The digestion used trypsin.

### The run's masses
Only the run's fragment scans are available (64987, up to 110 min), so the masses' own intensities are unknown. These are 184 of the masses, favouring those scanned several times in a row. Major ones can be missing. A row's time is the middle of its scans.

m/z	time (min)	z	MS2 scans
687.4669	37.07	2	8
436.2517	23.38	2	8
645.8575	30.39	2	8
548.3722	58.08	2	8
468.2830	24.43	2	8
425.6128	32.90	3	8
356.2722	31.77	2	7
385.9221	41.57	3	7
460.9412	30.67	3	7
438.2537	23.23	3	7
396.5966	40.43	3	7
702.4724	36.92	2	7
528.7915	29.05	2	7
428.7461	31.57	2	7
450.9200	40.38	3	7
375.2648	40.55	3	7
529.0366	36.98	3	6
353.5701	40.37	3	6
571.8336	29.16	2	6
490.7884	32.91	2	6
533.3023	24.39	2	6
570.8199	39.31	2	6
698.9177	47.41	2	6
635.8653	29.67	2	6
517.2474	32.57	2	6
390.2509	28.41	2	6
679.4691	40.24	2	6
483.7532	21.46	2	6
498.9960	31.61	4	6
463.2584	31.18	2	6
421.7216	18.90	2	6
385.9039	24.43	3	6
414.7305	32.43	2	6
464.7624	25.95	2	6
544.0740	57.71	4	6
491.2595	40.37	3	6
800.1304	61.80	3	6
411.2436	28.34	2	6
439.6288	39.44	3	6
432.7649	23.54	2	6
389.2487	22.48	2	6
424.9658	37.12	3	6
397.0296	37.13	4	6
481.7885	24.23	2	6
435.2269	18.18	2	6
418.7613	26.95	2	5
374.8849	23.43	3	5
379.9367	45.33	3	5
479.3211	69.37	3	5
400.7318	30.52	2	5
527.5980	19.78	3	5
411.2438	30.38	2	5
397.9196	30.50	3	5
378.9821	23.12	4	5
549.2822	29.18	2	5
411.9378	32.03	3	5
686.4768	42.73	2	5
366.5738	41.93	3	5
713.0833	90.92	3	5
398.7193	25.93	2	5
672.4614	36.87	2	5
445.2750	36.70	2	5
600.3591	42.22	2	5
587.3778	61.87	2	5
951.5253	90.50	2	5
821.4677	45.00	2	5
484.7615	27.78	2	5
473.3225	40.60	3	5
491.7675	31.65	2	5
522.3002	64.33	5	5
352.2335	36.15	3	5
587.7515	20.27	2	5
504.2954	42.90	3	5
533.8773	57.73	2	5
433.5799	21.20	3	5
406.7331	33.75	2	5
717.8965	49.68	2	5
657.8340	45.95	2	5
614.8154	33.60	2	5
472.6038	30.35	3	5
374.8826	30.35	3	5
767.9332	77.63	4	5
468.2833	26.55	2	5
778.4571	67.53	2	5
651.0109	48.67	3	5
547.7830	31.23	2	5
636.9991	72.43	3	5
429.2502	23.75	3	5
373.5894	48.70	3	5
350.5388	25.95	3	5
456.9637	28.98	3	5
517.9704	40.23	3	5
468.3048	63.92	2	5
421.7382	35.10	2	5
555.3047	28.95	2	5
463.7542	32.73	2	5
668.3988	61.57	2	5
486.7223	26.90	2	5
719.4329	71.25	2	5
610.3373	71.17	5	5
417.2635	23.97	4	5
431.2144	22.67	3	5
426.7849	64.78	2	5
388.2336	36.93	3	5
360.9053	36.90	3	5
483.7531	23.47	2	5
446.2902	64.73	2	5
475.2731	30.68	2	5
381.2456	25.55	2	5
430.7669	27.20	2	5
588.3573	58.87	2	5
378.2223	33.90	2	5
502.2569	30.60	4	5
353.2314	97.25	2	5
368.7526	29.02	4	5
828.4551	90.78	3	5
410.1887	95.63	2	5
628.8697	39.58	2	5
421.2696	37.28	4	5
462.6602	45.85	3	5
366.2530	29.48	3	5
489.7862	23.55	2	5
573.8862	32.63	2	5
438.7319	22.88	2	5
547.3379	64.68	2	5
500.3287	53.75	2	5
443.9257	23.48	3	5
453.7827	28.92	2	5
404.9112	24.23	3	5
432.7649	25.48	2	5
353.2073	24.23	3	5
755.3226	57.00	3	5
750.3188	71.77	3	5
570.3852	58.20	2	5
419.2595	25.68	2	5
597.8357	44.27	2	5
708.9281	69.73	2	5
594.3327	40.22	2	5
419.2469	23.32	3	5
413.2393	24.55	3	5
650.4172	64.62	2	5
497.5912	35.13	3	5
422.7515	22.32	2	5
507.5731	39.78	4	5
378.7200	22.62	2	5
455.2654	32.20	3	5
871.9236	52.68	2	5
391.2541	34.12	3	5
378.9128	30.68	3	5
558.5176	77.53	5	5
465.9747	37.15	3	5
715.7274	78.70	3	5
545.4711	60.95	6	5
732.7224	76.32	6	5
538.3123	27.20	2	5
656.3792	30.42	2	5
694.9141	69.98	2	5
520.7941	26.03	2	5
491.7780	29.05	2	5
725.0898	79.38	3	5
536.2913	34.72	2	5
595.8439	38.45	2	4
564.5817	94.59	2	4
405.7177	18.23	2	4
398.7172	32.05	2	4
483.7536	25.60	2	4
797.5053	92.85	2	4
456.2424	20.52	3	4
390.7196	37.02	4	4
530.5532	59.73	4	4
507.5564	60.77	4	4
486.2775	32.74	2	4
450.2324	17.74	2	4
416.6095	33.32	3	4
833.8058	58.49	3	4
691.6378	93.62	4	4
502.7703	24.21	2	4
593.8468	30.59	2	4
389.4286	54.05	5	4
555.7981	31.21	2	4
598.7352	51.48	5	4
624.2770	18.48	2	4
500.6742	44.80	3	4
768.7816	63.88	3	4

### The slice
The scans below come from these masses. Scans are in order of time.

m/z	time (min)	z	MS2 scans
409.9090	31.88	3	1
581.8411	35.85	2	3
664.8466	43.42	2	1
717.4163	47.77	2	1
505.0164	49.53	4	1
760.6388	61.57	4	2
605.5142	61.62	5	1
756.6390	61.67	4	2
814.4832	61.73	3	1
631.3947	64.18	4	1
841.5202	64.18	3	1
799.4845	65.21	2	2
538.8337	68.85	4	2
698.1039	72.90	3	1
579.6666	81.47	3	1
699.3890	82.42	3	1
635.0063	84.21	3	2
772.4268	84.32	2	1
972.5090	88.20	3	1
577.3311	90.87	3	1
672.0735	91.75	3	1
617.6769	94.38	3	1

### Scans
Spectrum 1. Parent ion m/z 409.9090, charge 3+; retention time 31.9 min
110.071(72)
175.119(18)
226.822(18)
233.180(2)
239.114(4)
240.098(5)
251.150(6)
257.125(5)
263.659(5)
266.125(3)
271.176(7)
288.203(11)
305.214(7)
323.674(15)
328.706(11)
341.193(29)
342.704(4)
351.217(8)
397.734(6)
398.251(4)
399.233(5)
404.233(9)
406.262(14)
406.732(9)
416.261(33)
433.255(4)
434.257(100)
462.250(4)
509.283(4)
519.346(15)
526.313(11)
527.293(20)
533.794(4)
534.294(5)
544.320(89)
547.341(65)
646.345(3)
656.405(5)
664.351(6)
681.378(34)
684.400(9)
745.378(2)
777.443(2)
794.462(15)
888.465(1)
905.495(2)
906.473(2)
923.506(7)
Call: [TMTpro]-ELHQQIR
ID confidence: 99%
Annotation: immonium H 110.071, y1 175.119, internal LH 251.150, internal QQ 257.125, internal HQ 266.125, y2-NH3 271.176, y2 288.203, tag ion 305.214, y5++ 341.193, b3++ 342.704, y6++ 397.734, y3-H2O 398.251, y3-NH3 399.233, prec-NH3+++ 404.233, a1 406.262, b4++ 406.732, y3 416.261, b1 434.257, b5-NH3++ 462.250, a2 519.346, y4-H2O 526.313, y4-NH3 527.293, y4 544.320, b2 547.341, a3 656.405, y5-NH3 664.351, y5 681.378, b3 684.400, y6-NH3 777.443, y6 794.462

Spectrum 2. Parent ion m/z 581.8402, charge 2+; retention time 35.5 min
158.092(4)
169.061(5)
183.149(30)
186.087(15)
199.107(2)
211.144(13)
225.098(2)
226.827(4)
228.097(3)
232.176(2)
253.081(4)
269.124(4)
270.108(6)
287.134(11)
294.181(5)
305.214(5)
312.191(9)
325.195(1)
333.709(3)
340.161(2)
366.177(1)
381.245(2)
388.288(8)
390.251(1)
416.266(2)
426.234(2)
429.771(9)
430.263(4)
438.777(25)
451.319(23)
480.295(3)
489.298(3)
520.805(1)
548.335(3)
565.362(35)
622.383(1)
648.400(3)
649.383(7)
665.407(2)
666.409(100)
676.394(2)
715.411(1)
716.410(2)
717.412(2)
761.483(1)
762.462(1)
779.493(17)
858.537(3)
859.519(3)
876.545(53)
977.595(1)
Call: NATPITNK[TMTpro]
ID confidence: 99%
Annotation: a2 158.092, b2-NH3 169.061, internal PI-CO 183.149, b2 186.087, internal TP 199.107, internal PI 211.144, b3-H2O 269.124, b3-NH3 270.108, b3 287.134, internal TPI-H2O 294.181, tag ion 305.214, internal TPI 312.191, b4-H2O 366.177, y4-H2O++ 381.245, y4++ 390.251, internal PITN 426.234, y5-H2O++ 429.771, y5-NH3++ 430.263, y5++ 438.777, y1 451.319, y6-H2O++ 480.295, y6++ 489.298, y2-NH3 548.335, y2 565.362, y3-H2O 648.400, y3-NH3 649.383, y3 666.409, y4-H2O 761.483, y4-NH3 762.462, y4 779.493, y5-H2O 858.537, y5-NH3 859.519, y5 876.545, y6 977.595

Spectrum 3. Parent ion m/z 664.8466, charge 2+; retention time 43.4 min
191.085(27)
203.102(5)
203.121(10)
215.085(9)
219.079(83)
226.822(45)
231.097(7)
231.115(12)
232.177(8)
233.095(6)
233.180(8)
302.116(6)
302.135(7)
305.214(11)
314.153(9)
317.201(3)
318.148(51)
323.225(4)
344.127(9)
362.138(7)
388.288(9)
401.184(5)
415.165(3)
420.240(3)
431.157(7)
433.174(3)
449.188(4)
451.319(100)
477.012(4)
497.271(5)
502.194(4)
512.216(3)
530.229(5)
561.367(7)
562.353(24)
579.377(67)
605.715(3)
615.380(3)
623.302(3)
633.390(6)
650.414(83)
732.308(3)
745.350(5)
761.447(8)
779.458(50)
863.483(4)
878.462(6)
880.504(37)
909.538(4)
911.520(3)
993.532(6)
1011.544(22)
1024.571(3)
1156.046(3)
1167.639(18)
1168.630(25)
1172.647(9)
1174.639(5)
Call: SMVMTEAQK[TMTpro]
ID confidence: 99%
Annotation: a2 191.085, internal TE-CO 203.102, internal MV-CO 203.121, internal MT-H2O 215.085, b2 219.079, internal TE 231.097, internal MV 231.115, internal MT 233.095, internal TEA 302.135, tag ion 305.214, b3 318.148, internal MTE-H2O 344.127, internal MTE 362.138, internal MTEA 433.174, b4 449.188, y1 451.319, y6-H2O++ 497.271, y2-H2O 561.367, y2-NH3 562.353, y2 579.377, y3-NH3 633.390, y3 650.414, b7-H2O 732.308, y4-H2O 761.447, y4 779.458, y5-NH3 863.483, y5 880.504, y6-H2O 993.532, y6 1011.544

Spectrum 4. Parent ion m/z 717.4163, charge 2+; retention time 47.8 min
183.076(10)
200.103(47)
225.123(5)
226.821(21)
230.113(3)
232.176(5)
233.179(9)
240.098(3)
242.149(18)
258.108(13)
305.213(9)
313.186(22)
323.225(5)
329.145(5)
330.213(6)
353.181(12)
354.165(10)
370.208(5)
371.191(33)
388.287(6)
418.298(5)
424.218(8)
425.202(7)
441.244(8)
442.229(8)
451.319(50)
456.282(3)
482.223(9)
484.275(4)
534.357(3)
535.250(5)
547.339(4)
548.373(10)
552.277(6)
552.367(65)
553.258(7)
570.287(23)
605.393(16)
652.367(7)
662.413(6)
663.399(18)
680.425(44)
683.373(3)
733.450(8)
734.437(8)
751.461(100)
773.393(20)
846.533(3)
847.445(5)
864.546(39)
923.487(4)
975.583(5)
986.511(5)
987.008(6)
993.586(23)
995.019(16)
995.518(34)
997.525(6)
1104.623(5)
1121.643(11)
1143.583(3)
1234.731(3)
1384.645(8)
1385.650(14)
Call: AQLQEIAQTK[TMTpro]
ID confidence: 99%
Annotation: b2-NH3 183.076, b2 200.103, internal QT 230.113, internal QE-H2O 240.098, internal QL 242.149, internal QE 258.108, tag ion 305.213, b3 313.186, internal LQE-H2O 353.181, internal QLQ 370.208, internal LQE 371.191, b4-NH3 424.218, b4 441.244, internal QEIA 442.229, y1 451.319, internal LQEI 484.275, y2-H2O 534.357, b5-H2O 552.277, y2 552.367, b5-NH3 553.258, b5 570.287, y3-H2O 662.413, y3-NH3 663.399, y3 680.425, b6 683.373, y4-H2O 733.450, y4-NH3 734.437, y4 751.461, y5-H2O 846.533, y5 864.546, y6-H2O 975.583, y6 993.586, y7-NH3 1104.623, y7 1121.643, y8 1234.731

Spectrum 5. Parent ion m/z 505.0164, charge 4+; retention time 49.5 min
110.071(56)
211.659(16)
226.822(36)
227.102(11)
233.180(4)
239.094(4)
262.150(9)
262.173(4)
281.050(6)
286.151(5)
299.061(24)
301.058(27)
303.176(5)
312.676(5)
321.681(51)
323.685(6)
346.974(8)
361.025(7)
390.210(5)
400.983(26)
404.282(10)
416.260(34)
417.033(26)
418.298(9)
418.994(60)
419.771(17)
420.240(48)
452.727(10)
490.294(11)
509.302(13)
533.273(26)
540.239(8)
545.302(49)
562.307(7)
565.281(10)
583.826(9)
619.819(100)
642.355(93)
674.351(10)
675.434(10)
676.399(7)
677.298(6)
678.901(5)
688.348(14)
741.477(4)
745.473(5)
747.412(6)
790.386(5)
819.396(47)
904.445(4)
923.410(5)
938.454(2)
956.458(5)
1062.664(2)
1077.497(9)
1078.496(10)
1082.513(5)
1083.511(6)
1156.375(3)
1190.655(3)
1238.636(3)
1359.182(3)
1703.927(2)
Call: [TMTpro]-DTRLEFGDHPEIQR
ID confidence: 99%
Annotation: immonium H 110.071, internal PE 227.102, y2-NH3 286.151, y2 303.176, y5-H2O++ 312.676, y5++ 321.681, y6++ 390.210, y3 416.260, b1 420.240, y13+++ 533.273, y4 545.302, b7++ 562.307, b8++ 619.819, y5 642.355, b9++ 688.348, b8 1238.636
Likely co-fragmented peptide: [TMTpro]-GFHEEPQVLHYDSR (4+, m/z 505.26): y2 262.150, b2 509.302, y4 540.239, y5 677.298, y6 790.386, b5 904.445

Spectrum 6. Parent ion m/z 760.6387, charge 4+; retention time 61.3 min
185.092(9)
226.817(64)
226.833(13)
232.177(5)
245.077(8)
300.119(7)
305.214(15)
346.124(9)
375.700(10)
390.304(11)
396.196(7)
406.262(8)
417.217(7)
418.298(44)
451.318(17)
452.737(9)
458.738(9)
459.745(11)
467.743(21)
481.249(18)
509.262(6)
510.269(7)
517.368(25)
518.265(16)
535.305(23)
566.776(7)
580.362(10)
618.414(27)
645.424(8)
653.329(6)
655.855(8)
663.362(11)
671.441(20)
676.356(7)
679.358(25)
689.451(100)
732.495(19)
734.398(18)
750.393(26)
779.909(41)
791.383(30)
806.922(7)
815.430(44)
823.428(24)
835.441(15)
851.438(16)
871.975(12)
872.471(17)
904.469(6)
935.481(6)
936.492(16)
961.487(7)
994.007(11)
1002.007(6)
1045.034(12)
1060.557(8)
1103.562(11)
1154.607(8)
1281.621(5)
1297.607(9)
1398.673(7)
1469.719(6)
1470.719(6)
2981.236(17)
Call: unknown

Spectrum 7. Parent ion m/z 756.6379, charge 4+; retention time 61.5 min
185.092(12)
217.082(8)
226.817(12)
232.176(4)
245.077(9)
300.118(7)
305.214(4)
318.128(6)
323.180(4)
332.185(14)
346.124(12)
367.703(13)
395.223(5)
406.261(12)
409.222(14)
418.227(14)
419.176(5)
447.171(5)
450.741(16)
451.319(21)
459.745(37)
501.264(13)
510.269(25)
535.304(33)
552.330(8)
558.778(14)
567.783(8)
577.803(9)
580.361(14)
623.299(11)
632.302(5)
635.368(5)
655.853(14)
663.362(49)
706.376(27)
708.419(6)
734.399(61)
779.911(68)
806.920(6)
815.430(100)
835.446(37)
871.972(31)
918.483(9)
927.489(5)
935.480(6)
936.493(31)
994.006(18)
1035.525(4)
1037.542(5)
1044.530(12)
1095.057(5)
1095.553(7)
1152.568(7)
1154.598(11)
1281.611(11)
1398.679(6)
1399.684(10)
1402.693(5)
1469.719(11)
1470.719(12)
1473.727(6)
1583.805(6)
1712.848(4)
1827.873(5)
Call: [TMTpro]-TEQATTTDELAFTRPYGEQEK[TMTpro]
ID confidence: 99%
Annotation: internal TD 217.082, internal DE 245.077, internal TTD-H2O 300.118, tag ion 305.214, internal TTD 318.128, internal TDE 346.124, b1 406.261, internal TTTD 419.176, internal TTDE 447.171, y1 451.319, b2 535.304, y7++ 577.803, y2 580.361, a3 635.368, y8++ 655.853, b3 663.362, y9++ 706.376, y3 708.419, b4 734.399, y10++ 779.911, y11-NH3++ 806.920, y11++ 815.430, b5 835.446, y12++ 871.972, b6-H2O 918.483, y13-H2O++ 927.489, b14++ 935.480, b6 936.493, y14++ 994.006, y15-H2O++ 1035.525, b7 1037.542, y15++ 1044.530, y16++ 1095.057, y16++ isotope 1095.553, b8 1152.568, y7 1154.598, b9 1281.611

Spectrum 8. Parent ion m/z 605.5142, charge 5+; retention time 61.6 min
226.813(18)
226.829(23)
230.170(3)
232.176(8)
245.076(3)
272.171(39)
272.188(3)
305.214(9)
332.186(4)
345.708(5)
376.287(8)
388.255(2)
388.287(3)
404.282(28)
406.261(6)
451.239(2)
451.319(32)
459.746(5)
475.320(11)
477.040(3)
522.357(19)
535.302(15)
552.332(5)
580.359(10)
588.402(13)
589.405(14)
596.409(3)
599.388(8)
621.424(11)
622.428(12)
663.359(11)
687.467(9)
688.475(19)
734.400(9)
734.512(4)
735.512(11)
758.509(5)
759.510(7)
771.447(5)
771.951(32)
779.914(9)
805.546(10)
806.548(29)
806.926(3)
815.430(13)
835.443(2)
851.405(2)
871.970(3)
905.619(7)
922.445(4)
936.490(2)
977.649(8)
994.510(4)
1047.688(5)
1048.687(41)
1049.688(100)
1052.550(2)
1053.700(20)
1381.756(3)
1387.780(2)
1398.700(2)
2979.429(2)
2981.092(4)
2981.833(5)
Same neutral mass as scan 7, at another charge and at about the same time. Recurring here: that scan's b4, b5, b6, y1, y2, y10++, y11++ and y12++.
Call: [TMTpro]-TEQATTTDELAFTRPYGEQEK[TMTpro]
ID confidence: 99%
Annotation: tag ion 305.214, y3-H2O++ 345.708, b1 406.261, y1 451.319, b2 535.302, y2 580.359, b3 663.359, b4 734.400, y10++ 779.914, y11-NH3++ 806.926, y11++ 815.430, b5 835.443, y12++ 871.970, b6 936.490

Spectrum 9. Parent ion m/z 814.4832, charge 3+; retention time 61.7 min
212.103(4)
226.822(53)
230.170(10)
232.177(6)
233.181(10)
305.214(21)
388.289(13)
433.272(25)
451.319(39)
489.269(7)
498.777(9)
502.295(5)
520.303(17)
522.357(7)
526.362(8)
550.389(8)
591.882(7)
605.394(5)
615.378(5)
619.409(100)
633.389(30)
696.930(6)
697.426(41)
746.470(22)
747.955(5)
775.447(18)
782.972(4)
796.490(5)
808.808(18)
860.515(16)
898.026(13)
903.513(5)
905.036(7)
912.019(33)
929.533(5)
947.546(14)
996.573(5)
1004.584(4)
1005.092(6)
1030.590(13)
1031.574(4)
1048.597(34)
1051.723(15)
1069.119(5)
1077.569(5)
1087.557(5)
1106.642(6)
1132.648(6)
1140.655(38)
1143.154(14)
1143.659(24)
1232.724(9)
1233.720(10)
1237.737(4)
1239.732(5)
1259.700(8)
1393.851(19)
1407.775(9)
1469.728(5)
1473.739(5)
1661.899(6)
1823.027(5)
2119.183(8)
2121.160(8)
Call: [TMTpro]-QSLLNSTPNMK[TMTpro]PAK[TMTpro]
ID confidence: 99%
Annotation: internal PN 212.103, tag ion 305.214, b1 433.272, y1 451.319, b2-H2O 502.295, b2 520.303, y2 522.357, y4++ 526.362, y5++ 591.882, a3 605.394, b3-H2O 615.378, y3 619.409, b3 633.389, y7++ 697.426, b4 746.470, y8++ 747.955, internal PNMK[TMTpro] 775.447, prec-NH3+++ 808.808, b5 860.515, b11-NH3++ 903.513, y11++ 905.036, b11++ 912.019, b6-H2O 929.533, b6 947.546, y13-NH3++ 996.573, y13++ 1005.092, b7-H2O 1030.590, b7-NH3 1031.574, b7 1048.597, y4 1051.723, b9 1259.700, y7 1393.851, b11 1823.027

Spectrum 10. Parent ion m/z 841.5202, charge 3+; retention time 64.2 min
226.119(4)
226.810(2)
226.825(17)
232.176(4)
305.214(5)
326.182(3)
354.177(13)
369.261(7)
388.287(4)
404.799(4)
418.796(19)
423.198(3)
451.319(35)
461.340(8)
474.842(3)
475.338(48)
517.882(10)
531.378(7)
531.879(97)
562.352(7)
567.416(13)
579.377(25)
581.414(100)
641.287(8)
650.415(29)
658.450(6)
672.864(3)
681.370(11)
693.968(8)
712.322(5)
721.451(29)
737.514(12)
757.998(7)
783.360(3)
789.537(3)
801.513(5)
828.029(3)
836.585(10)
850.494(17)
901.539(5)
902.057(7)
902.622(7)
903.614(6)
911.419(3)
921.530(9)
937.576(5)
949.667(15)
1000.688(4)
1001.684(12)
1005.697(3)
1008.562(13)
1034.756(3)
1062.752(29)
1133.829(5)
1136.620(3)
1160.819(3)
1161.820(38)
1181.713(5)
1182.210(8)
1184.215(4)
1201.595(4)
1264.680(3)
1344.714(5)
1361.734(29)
Call: [TMTpro]-K[TMTpro]VILVPGAQSAEAAQK[TMTpro]
ID confidence: 99%
Annotation: internal PGA 226.119, tag ion 305.214, internal PGAQ 354.177, b1++ 369.261, b2++ 418.796, y1 451.319, b3++ 475.338, b4++ 531.879, y2-NH3 562.352, y2 579.377, b5++ 581.414, y3 650.415, b7++ 658.450, y11++ 681.370, b8++ 693.968, y4 721.451, b1 737.514, b9++ 757.998, b10++ 801.513, b11-H2O++ 828.029, b2 836.585, y5 850.494, y6 921.530, b3 949.667, y7 1008.562, a4 1034.756, b4 1062.752, a5 1133.829, y8 1136.620, b5 1161.820, y10 1264.680, y11-NH3 1344.714, y11 1361.734

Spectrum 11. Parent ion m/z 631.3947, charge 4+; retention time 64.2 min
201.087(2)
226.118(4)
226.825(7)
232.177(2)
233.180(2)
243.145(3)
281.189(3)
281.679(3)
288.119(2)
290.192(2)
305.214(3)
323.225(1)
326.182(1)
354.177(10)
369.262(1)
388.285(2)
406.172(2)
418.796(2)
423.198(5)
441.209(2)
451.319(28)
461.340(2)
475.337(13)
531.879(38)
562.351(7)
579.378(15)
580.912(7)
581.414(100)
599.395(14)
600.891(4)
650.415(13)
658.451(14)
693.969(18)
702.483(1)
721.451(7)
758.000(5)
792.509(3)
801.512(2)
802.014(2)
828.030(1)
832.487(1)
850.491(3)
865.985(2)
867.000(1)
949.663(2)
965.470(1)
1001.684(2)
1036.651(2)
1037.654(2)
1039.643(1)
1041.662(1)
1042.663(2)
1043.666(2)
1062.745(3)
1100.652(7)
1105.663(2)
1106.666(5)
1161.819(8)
Same neutral mass as scan 10, at another charge and at about the same time. Shared peaks include scan 10's b8++, b9++, b10++, y1, y2, y3, y4 and y5.
Call: [TMTpro]-K[TMTpro]VILVPGAQSAEAAQK[TMTpro]
ID confidence: 99%
Annotation: internal AE 201.087, internal PGA 226.118, y2-NH3++ 281.679, internal SAE 288.119, y2++ 290.192, tag ion 305.214, internal PGAQ 354.177, b1++ 369.262, b2++ 418.796, internal PGAQS 441.209, y1 451.319, b3++ 475.337, b4++ 531.879, y2-NH3 562.351, y2 579.378, b5++ 581.414, y3 650.415, b7++ 658.451, b8++ 693.969, y4 721.451, b9++ 758.000, b10-H2O++ 792.509, b10++ 801.512, b10++ isotope 802.014, b11-H2O++ 828.030, y5-H2O 832.487, y5 850.491, b3 949.663, b4 1062.745, b5 1161.819

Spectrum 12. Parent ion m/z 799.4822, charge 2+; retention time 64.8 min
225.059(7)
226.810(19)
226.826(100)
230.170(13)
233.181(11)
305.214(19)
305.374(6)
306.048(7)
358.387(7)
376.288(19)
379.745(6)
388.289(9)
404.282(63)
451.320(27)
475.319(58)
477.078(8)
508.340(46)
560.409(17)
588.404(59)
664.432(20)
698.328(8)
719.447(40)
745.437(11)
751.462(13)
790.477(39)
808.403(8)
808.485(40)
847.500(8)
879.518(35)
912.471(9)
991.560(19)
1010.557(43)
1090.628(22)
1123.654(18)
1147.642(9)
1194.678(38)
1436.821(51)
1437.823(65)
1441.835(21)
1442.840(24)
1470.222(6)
Call: [TMTpro]-VAIMAGSGVGK[TMTpro]
ID confidence: 99%
Annotation: tag ion 305.214, a1 376.288, b1 404.282, y1 451.320, b2 475.319, y2 508.340, a3 560.409, b3 588.404, y4 664.432, b4 719.447, y5 751.462, b5 790.477, y6 808.485, b6 847.500, y7 879.518, b8 991.560, y8 1010.557, b9 1090.628, y9 1123.654, b10 1147.642, y10 1194.678

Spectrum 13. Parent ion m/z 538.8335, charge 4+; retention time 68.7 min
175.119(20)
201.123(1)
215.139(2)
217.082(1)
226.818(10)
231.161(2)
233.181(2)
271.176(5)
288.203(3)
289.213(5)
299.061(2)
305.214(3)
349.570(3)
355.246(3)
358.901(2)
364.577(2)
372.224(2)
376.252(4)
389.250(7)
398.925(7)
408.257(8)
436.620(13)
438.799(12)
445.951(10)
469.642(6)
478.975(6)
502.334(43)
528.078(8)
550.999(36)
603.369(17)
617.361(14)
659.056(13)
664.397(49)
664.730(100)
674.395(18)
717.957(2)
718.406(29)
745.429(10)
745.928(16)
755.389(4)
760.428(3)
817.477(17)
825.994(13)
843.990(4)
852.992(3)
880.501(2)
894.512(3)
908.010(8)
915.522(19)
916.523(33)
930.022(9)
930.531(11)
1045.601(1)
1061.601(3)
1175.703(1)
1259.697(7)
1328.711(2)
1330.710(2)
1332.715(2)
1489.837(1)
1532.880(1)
Call: [TMTpro]-RK[TMTpro]PTMLVTDLTLR
ID confidence: 99%
Annotation: y1 175.119, internal VT 201.123, internal LT 215.139, internal TD 217.082, b1++ 231.161, y2-NH3 271.176, y2 288.203, tag ion 305.214, b4+++ 364.577, y3-NH3 372.224, y3 389.250, b5+++ 408.257, b2-NH3++ 438.799, b6+++ 445.951, b7+++ 478.975, y4 502.334, b9+++ 550.999, b5-NH3++ 603.369, y5 617.361, b7++ 717.957, y6 718.406, y7 817.477, b9++ 825.994, y9 1061.601, y11 1259.697

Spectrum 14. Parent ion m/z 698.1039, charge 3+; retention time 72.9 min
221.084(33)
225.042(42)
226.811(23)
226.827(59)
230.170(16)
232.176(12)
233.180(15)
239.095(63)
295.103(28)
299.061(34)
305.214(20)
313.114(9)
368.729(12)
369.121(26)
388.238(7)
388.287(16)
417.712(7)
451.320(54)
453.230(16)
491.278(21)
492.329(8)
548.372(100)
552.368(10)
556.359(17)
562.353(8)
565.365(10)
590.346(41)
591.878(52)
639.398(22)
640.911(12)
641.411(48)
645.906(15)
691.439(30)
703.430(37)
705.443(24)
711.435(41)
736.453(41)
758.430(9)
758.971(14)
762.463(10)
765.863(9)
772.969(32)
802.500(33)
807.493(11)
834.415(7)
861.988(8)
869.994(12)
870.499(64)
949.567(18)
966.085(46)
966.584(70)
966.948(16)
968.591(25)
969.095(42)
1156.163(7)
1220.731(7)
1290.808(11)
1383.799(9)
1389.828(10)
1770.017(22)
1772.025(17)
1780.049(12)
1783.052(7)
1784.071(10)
Call: [TMTpro]-GEVIVFK[TMTpro]YPK[TMTpro]
ID confidence: 99%
Annotation: tag ion 305.214, y1 451.320, b2 491.278, y2 548.372, a3 562.353, b3 590.346, y5++ 645.906, b7++ 691.439, b4 703.430, y3 711.435, b8++ 772.969, b5 802.500, b6 949.567, y5 1290.808

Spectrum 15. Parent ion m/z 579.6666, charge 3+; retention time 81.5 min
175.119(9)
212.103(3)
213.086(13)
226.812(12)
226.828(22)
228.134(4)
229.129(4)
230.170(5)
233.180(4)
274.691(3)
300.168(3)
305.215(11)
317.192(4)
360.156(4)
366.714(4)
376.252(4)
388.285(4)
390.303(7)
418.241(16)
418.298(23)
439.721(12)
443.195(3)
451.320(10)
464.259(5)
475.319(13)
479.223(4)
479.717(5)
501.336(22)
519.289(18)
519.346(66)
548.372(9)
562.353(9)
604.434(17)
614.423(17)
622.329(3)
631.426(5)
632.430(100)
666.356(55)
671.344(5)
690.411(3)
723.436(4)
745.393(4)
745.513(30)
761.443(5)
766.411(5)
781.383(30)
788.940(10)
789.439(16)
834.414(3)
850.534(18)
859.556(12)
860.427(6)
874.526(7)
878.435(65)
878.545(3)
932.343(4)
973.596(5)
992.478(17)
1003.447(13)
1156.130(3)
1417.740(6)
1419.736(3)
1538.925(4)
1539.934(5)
Call: [TMTpro]-LTLINPDFTTAAR
ID confidence: 99%
Annotation: y1 175.119, internal NP 212.103, internal PD 213.086, internal IN 228.134, y2-NH3 229.129, y3-NH3 300.168, tag ion 305.215, y3 317.192, internal PDF 360.156, a1 390.303, y4 418.241, b1 418.298, y8++ 439.721, b2-H2O 501.336, y5 519.289, b2 519.346, a3 604.434, b3-H2O 614.423, b3 632.430, y6 666.356, b4 745.513, y7 781.383, b5 859.556, y8-H2O 860.427, y8 878.435, y9 992.478

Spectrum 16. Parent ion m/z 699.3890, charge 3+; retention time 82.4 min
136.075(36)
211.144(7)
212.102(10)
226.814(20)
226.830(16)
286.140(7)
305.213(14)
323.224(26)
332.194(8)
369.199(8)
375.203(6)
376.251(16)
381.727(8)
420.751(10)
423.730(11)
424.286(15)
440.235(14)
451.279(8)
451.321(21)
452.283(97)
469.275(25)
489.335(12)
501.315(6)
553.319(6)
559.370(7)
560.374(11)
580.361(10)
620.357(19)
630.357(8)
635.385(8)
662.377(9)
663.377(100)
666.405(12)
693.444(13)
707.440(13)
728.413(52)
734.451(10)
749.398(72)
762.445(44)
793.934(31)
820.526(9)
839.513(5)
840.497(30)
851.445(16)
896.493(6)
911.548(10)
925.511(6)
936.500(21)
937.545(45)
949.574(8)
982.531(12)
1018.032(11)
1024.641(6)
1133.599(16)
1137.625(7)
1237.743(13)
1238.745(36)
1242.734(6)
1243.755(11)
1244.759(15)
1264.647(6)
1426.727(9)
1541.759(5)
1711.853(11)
Call: [TMTpro]-LSDEPLAEPPLELAAAR
ID confidence: 90%
Annotation: tag ion 305.213, y8++ 420.751, y9++ 469.275, y5 501.315, b3 620.357, y6 630.357, b4 749.398, y8 840.497, y9 937.545, y11 1137.625

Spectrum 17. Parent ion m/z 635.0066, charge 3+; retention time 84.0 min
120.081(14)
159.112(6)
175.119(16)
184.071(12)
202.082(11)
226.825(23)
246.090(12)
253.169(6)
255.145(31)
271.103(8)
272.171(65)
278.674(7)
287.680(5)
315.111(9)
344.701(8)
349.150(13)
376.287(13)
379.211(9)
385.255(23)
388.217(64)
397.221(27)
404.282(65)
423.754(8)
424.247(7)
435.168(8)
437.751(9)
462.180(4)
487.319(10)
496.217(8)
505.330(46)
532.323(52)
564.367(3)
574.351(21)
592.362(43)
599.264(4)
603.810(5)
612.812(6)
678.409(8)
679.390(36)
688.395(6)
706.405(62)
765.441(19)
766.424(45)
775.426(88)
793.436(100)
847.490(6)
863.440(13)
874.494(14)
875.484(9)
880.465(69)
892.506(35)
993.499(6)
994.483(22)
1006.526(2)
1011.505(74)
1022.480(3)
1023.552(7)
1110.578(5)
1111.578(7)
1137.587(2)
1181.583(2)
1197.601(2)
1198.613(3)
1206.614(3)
Call: [TMTpro]-VTSNSVMNSFFIPR
ID confidence: 99%
Annotation: immonium F 120.081, y1 175.119, internal SN-H2O 184.071, internal SN 202.082, internal MN 246.090, y2-NH3 255.145, y2 272.171, internal NSF 349.150, a1 376.287, y3 385.255, b1 404.282, b2-H2O 487.319, internal NSFF 496.217, b2 505.330, y4 532.323, a3 564.367, b3-H2O 574.351, b3 592.362, a4 678.409, y5 679.390, b4-H2O 688.395, b4 706.405, a5 765.441, y6 766.424, b5-H2O 775.426, b5 793.436, y7-NH3 863.440, b6-H2O 874.494, b6-NH3 875.484, y7 880.465, b6 892.506, y8-H2O 993.499, y8-NH3 994.483, b7-NH3 1006.526, y8 1011.505, b7 1023.552, y9 1110.578, b8 1137.587, y10 1197.601, b9-H2O 1206.614

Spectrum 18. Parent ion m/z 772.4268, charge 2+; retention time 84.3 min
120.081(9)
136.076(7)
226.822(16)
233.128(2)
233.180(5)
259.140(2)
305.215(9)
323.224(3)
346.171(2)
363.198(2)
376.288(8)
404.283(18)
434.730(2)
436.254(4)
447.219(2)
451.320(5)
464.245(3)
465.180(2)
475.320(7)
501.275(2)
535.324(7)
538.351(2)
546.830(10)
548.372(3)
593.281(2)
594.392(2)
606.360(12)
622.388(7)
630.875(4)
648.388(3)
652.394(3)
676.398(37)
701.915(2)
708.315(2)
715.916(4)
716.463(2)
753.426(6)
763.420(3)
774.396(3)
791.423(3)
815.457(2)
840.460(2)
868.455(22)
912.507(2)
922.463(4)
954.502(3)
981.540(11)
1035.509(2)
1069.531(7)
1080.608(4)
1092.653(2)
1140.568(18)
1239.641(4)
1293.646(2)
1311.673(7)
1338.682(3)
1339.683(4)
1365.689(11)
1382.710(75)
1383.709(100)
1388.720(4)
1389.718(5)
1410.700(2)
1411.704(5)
Call: [TMTpro]-VAFMDLVTSTR
ID confidence: 99%
Annotation: immonium F 120.081, y2-NH3 259.140, tag ion 305.215, y3-NH3 346.171, y3 363.198, a1 376.288, b1 404.283, y4-NH3 447.219, y4 464.245, internal AFMD 465.180, b2 475.320, a3 594.392, b3 622.388, y6 676.398, b4 753.426, prec-H2O++ 763.420, y7-NH3 774.396, y7 791.423, a5 840.460, b5 868.455, y8 922.463, b6 981.540, y9 1069.531, b7 1080.608, y10 1140.568

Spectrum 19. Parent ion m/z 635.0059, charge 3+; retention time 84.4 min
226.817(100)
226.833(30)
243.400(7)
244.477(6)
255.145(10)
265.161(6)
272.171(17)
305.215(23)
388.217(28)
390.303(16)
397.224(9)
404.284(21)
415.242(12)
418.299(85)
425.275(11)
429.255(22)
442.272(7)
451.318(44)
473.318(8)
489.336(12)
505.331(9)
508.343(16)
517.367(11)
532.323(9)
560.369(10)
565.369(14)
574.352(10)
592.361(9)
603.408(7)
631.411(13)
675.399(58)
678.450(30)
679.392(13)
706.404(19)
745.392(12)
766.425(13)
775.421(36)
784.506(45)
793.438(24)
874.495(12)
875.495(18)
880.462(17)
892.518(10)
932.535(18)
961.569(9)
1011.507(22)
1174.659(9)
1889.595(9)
The same precursor as scan 17 and at about the same time. The peaks in common include that scan's b4, b5, y2, y4, y5, y6, y7 and y8.
Call: [TMTpro]-VTSNSVMNSFFIPR
ID confidence: 99%
Annotation: y2-NH3 255.145, y2 272.171, tag ion 305.215, b1 404.284, b2 505.331, y4 532.323, b3-H2O 574.352, b3 592.361, y5 679.392, b4 706.404, y6 766.425, b5-H2O 775.421, b5 793.438, b6-H2O 874.495, y7 880.462, y8 1011.507

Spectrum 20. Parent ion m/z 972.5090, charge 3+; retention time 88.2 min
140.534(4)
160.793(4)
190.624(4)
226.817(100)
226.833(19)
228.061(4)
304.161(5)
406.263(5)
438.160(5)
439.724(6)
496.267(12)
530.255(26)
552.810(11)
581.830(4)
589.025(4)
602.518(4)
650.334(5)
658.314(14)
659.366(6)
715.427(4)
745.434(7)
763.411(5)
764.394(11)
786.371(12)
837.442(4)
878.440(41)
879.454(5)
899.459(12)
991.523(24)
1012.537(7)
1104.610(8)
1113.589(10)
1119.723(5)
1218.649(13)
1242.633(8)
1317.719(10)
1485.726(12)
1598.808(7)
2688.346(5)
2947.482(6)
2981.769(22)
Call: [TMTpro]-TEDIDLINVINEETLLQQPEER
ID confidence: 99%
Annotation: y2 304.161, b1 406.263, y4 530.255, b3 650.334, y5 658.314, b4 763.411, y6 786.371, b5 878.440, y7 899.459, b6 991.523, y8 1012.537, b7 1104.610, y9 1113.589, b8 1218.649, y10 1242.633, b9 1317.719, y12 1485.726, y13 1598.808

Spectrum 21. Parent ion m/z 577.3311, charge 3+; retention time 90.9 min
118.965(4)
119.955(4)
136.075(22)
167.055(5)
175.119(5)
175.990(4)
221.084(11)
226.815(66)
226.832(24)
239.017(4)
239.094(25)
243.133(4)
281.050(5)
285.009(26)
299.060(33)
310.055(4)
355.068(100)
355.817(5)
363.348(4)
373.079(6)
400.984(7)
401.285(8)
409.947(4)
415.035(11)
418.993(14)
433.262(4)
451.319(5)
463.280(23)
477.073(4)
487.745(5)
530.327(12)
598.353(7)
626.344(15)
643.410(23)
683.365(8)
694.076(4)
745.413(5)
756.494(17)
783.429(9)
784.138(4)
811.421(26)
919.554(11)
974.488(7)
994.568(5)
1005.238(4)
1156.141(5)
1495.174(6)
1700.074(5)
Call: [TMTpro]-TGYGQYLLELLR
ID confidence: 99%
Annotation: immonium Y 136.075, y1 175.119, y3 401.285, b2 463.280, y4 530.327, a3 598.353, b3 626.344, y5 643.410, b4 683.365, y6 756.494, a5 783.429, b5 811.421, y7 919.554, b6 974.488

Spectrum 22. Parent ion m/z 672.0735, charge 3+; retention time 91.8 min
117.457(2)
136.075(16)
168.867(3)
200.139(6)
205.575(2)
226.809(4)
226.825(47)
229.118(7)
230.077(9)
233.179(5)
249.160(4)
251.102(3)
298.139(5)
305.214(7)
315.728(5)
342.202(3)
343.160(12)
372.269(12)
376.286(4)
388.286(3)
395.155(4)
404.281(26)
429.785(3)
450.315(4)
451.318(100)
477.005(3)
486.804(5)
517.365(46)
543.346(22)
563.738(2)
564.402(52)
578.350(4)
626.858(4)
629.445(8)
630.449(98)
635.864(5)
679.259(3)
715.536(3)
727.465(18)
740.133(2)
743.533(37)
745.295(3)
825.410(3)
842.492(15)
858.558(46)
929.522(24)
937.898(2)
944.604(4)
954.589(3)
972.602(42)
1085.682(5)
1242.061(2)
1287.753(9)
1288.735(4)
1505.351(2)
Call: [TMTpro]-VLLLDNLSDYIK[TMTpro]
ID confidence: 99%
Annotation: immonium Y 136.075, internal LD 229.118, internal DN 230.077, tag ion 305.214, internal LLD 342.202, internal LDN 343.160, a1 376.286, b1 404.281, y1 451.318, b2 517.365, y2 564.402, b3 630.449, a4 715.536, y3 727.465, b4 743.533, y4 842.492, b5 858.558, y5 929.522, a6 944.604, b6-H2O 954.589, b6 972.602, b7 1085.682, b9 1287.753

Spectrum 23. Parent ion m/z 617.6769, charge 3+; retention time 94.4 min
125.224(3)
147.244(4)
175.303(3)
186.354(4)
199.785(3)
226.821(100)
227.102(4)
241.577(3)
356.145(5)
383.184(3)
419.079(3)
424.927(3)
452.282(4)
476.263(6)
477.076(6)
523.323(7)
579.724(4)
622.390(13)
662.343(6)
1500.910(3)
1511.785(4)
Call: [TMTpro]-FAVPEELVWGIMR
ID confidence: 90%
Annotation: b1 452.282, y4 476.263, b2 523.323, b3 622.390, y5 662.343

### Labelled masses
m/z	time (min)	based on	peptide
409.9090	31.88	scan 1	[TMTpro]-ELHQQIR
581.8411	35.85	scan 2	NATPITNK[TMTpro]
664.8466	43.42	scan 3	SMVMTEAQK[TMTpro]
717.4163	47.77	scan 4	AQLQEIAQTK[TMTpro]
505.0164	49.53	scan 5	[TMTpro]-DTRLEFGDHPEIQR
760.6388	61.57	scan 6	no label
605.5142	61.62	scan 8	[TMTpro]-TEQATTTDELAFTRPYGEQEK[TMTpro]
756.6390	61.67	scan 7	[TMTpro]-TEQATTTDELAFTRPYGEQEK[TMTpro]
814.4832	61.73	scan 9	[TMTpro]-QSLLNSTPNMK[TMTpro]PAK[TMTpro]
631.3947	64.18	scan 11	[TMTpro]-K[TMTpro]VILVPGAQSAEAAQK[TMTpro]
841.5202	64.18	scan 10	[TMTpro]-K[TMTpro]VILVPGAQSAEAAQK[TMTpro]
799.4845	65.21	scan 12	[TMTpro]-VAIMAGSGVGK[TMTpro]
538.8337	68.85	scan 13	[TMTpro]-RK[TMTpro]PTMLVTDLTLR
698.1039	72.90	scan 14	[TMTpro]-GEVIVFK[TMTpro]YPK[TMTpro]
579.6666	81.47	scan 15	[TMTpro]-LTLINPDFTTAAR
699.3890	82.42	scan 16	[TMTpro]-LSDEPLAEPPLELAAAR
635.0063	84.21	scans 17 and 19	[TMTpro]-VTSNSVMNSFFIPR
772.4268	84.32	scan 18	[TMTpro]-VAFMDLVTSTR
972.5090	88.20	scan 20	[TMTpro]-TEDIDLINVINEETLLQQPEER
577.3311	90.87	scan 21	[TMTpro]-TGYGQYLLELLR
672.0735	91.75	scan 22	[TMTpro]-VLLLDNLSDYIK[TMTpro]
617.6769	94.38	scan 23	[TMTpro]-FAVPEELVWGIMR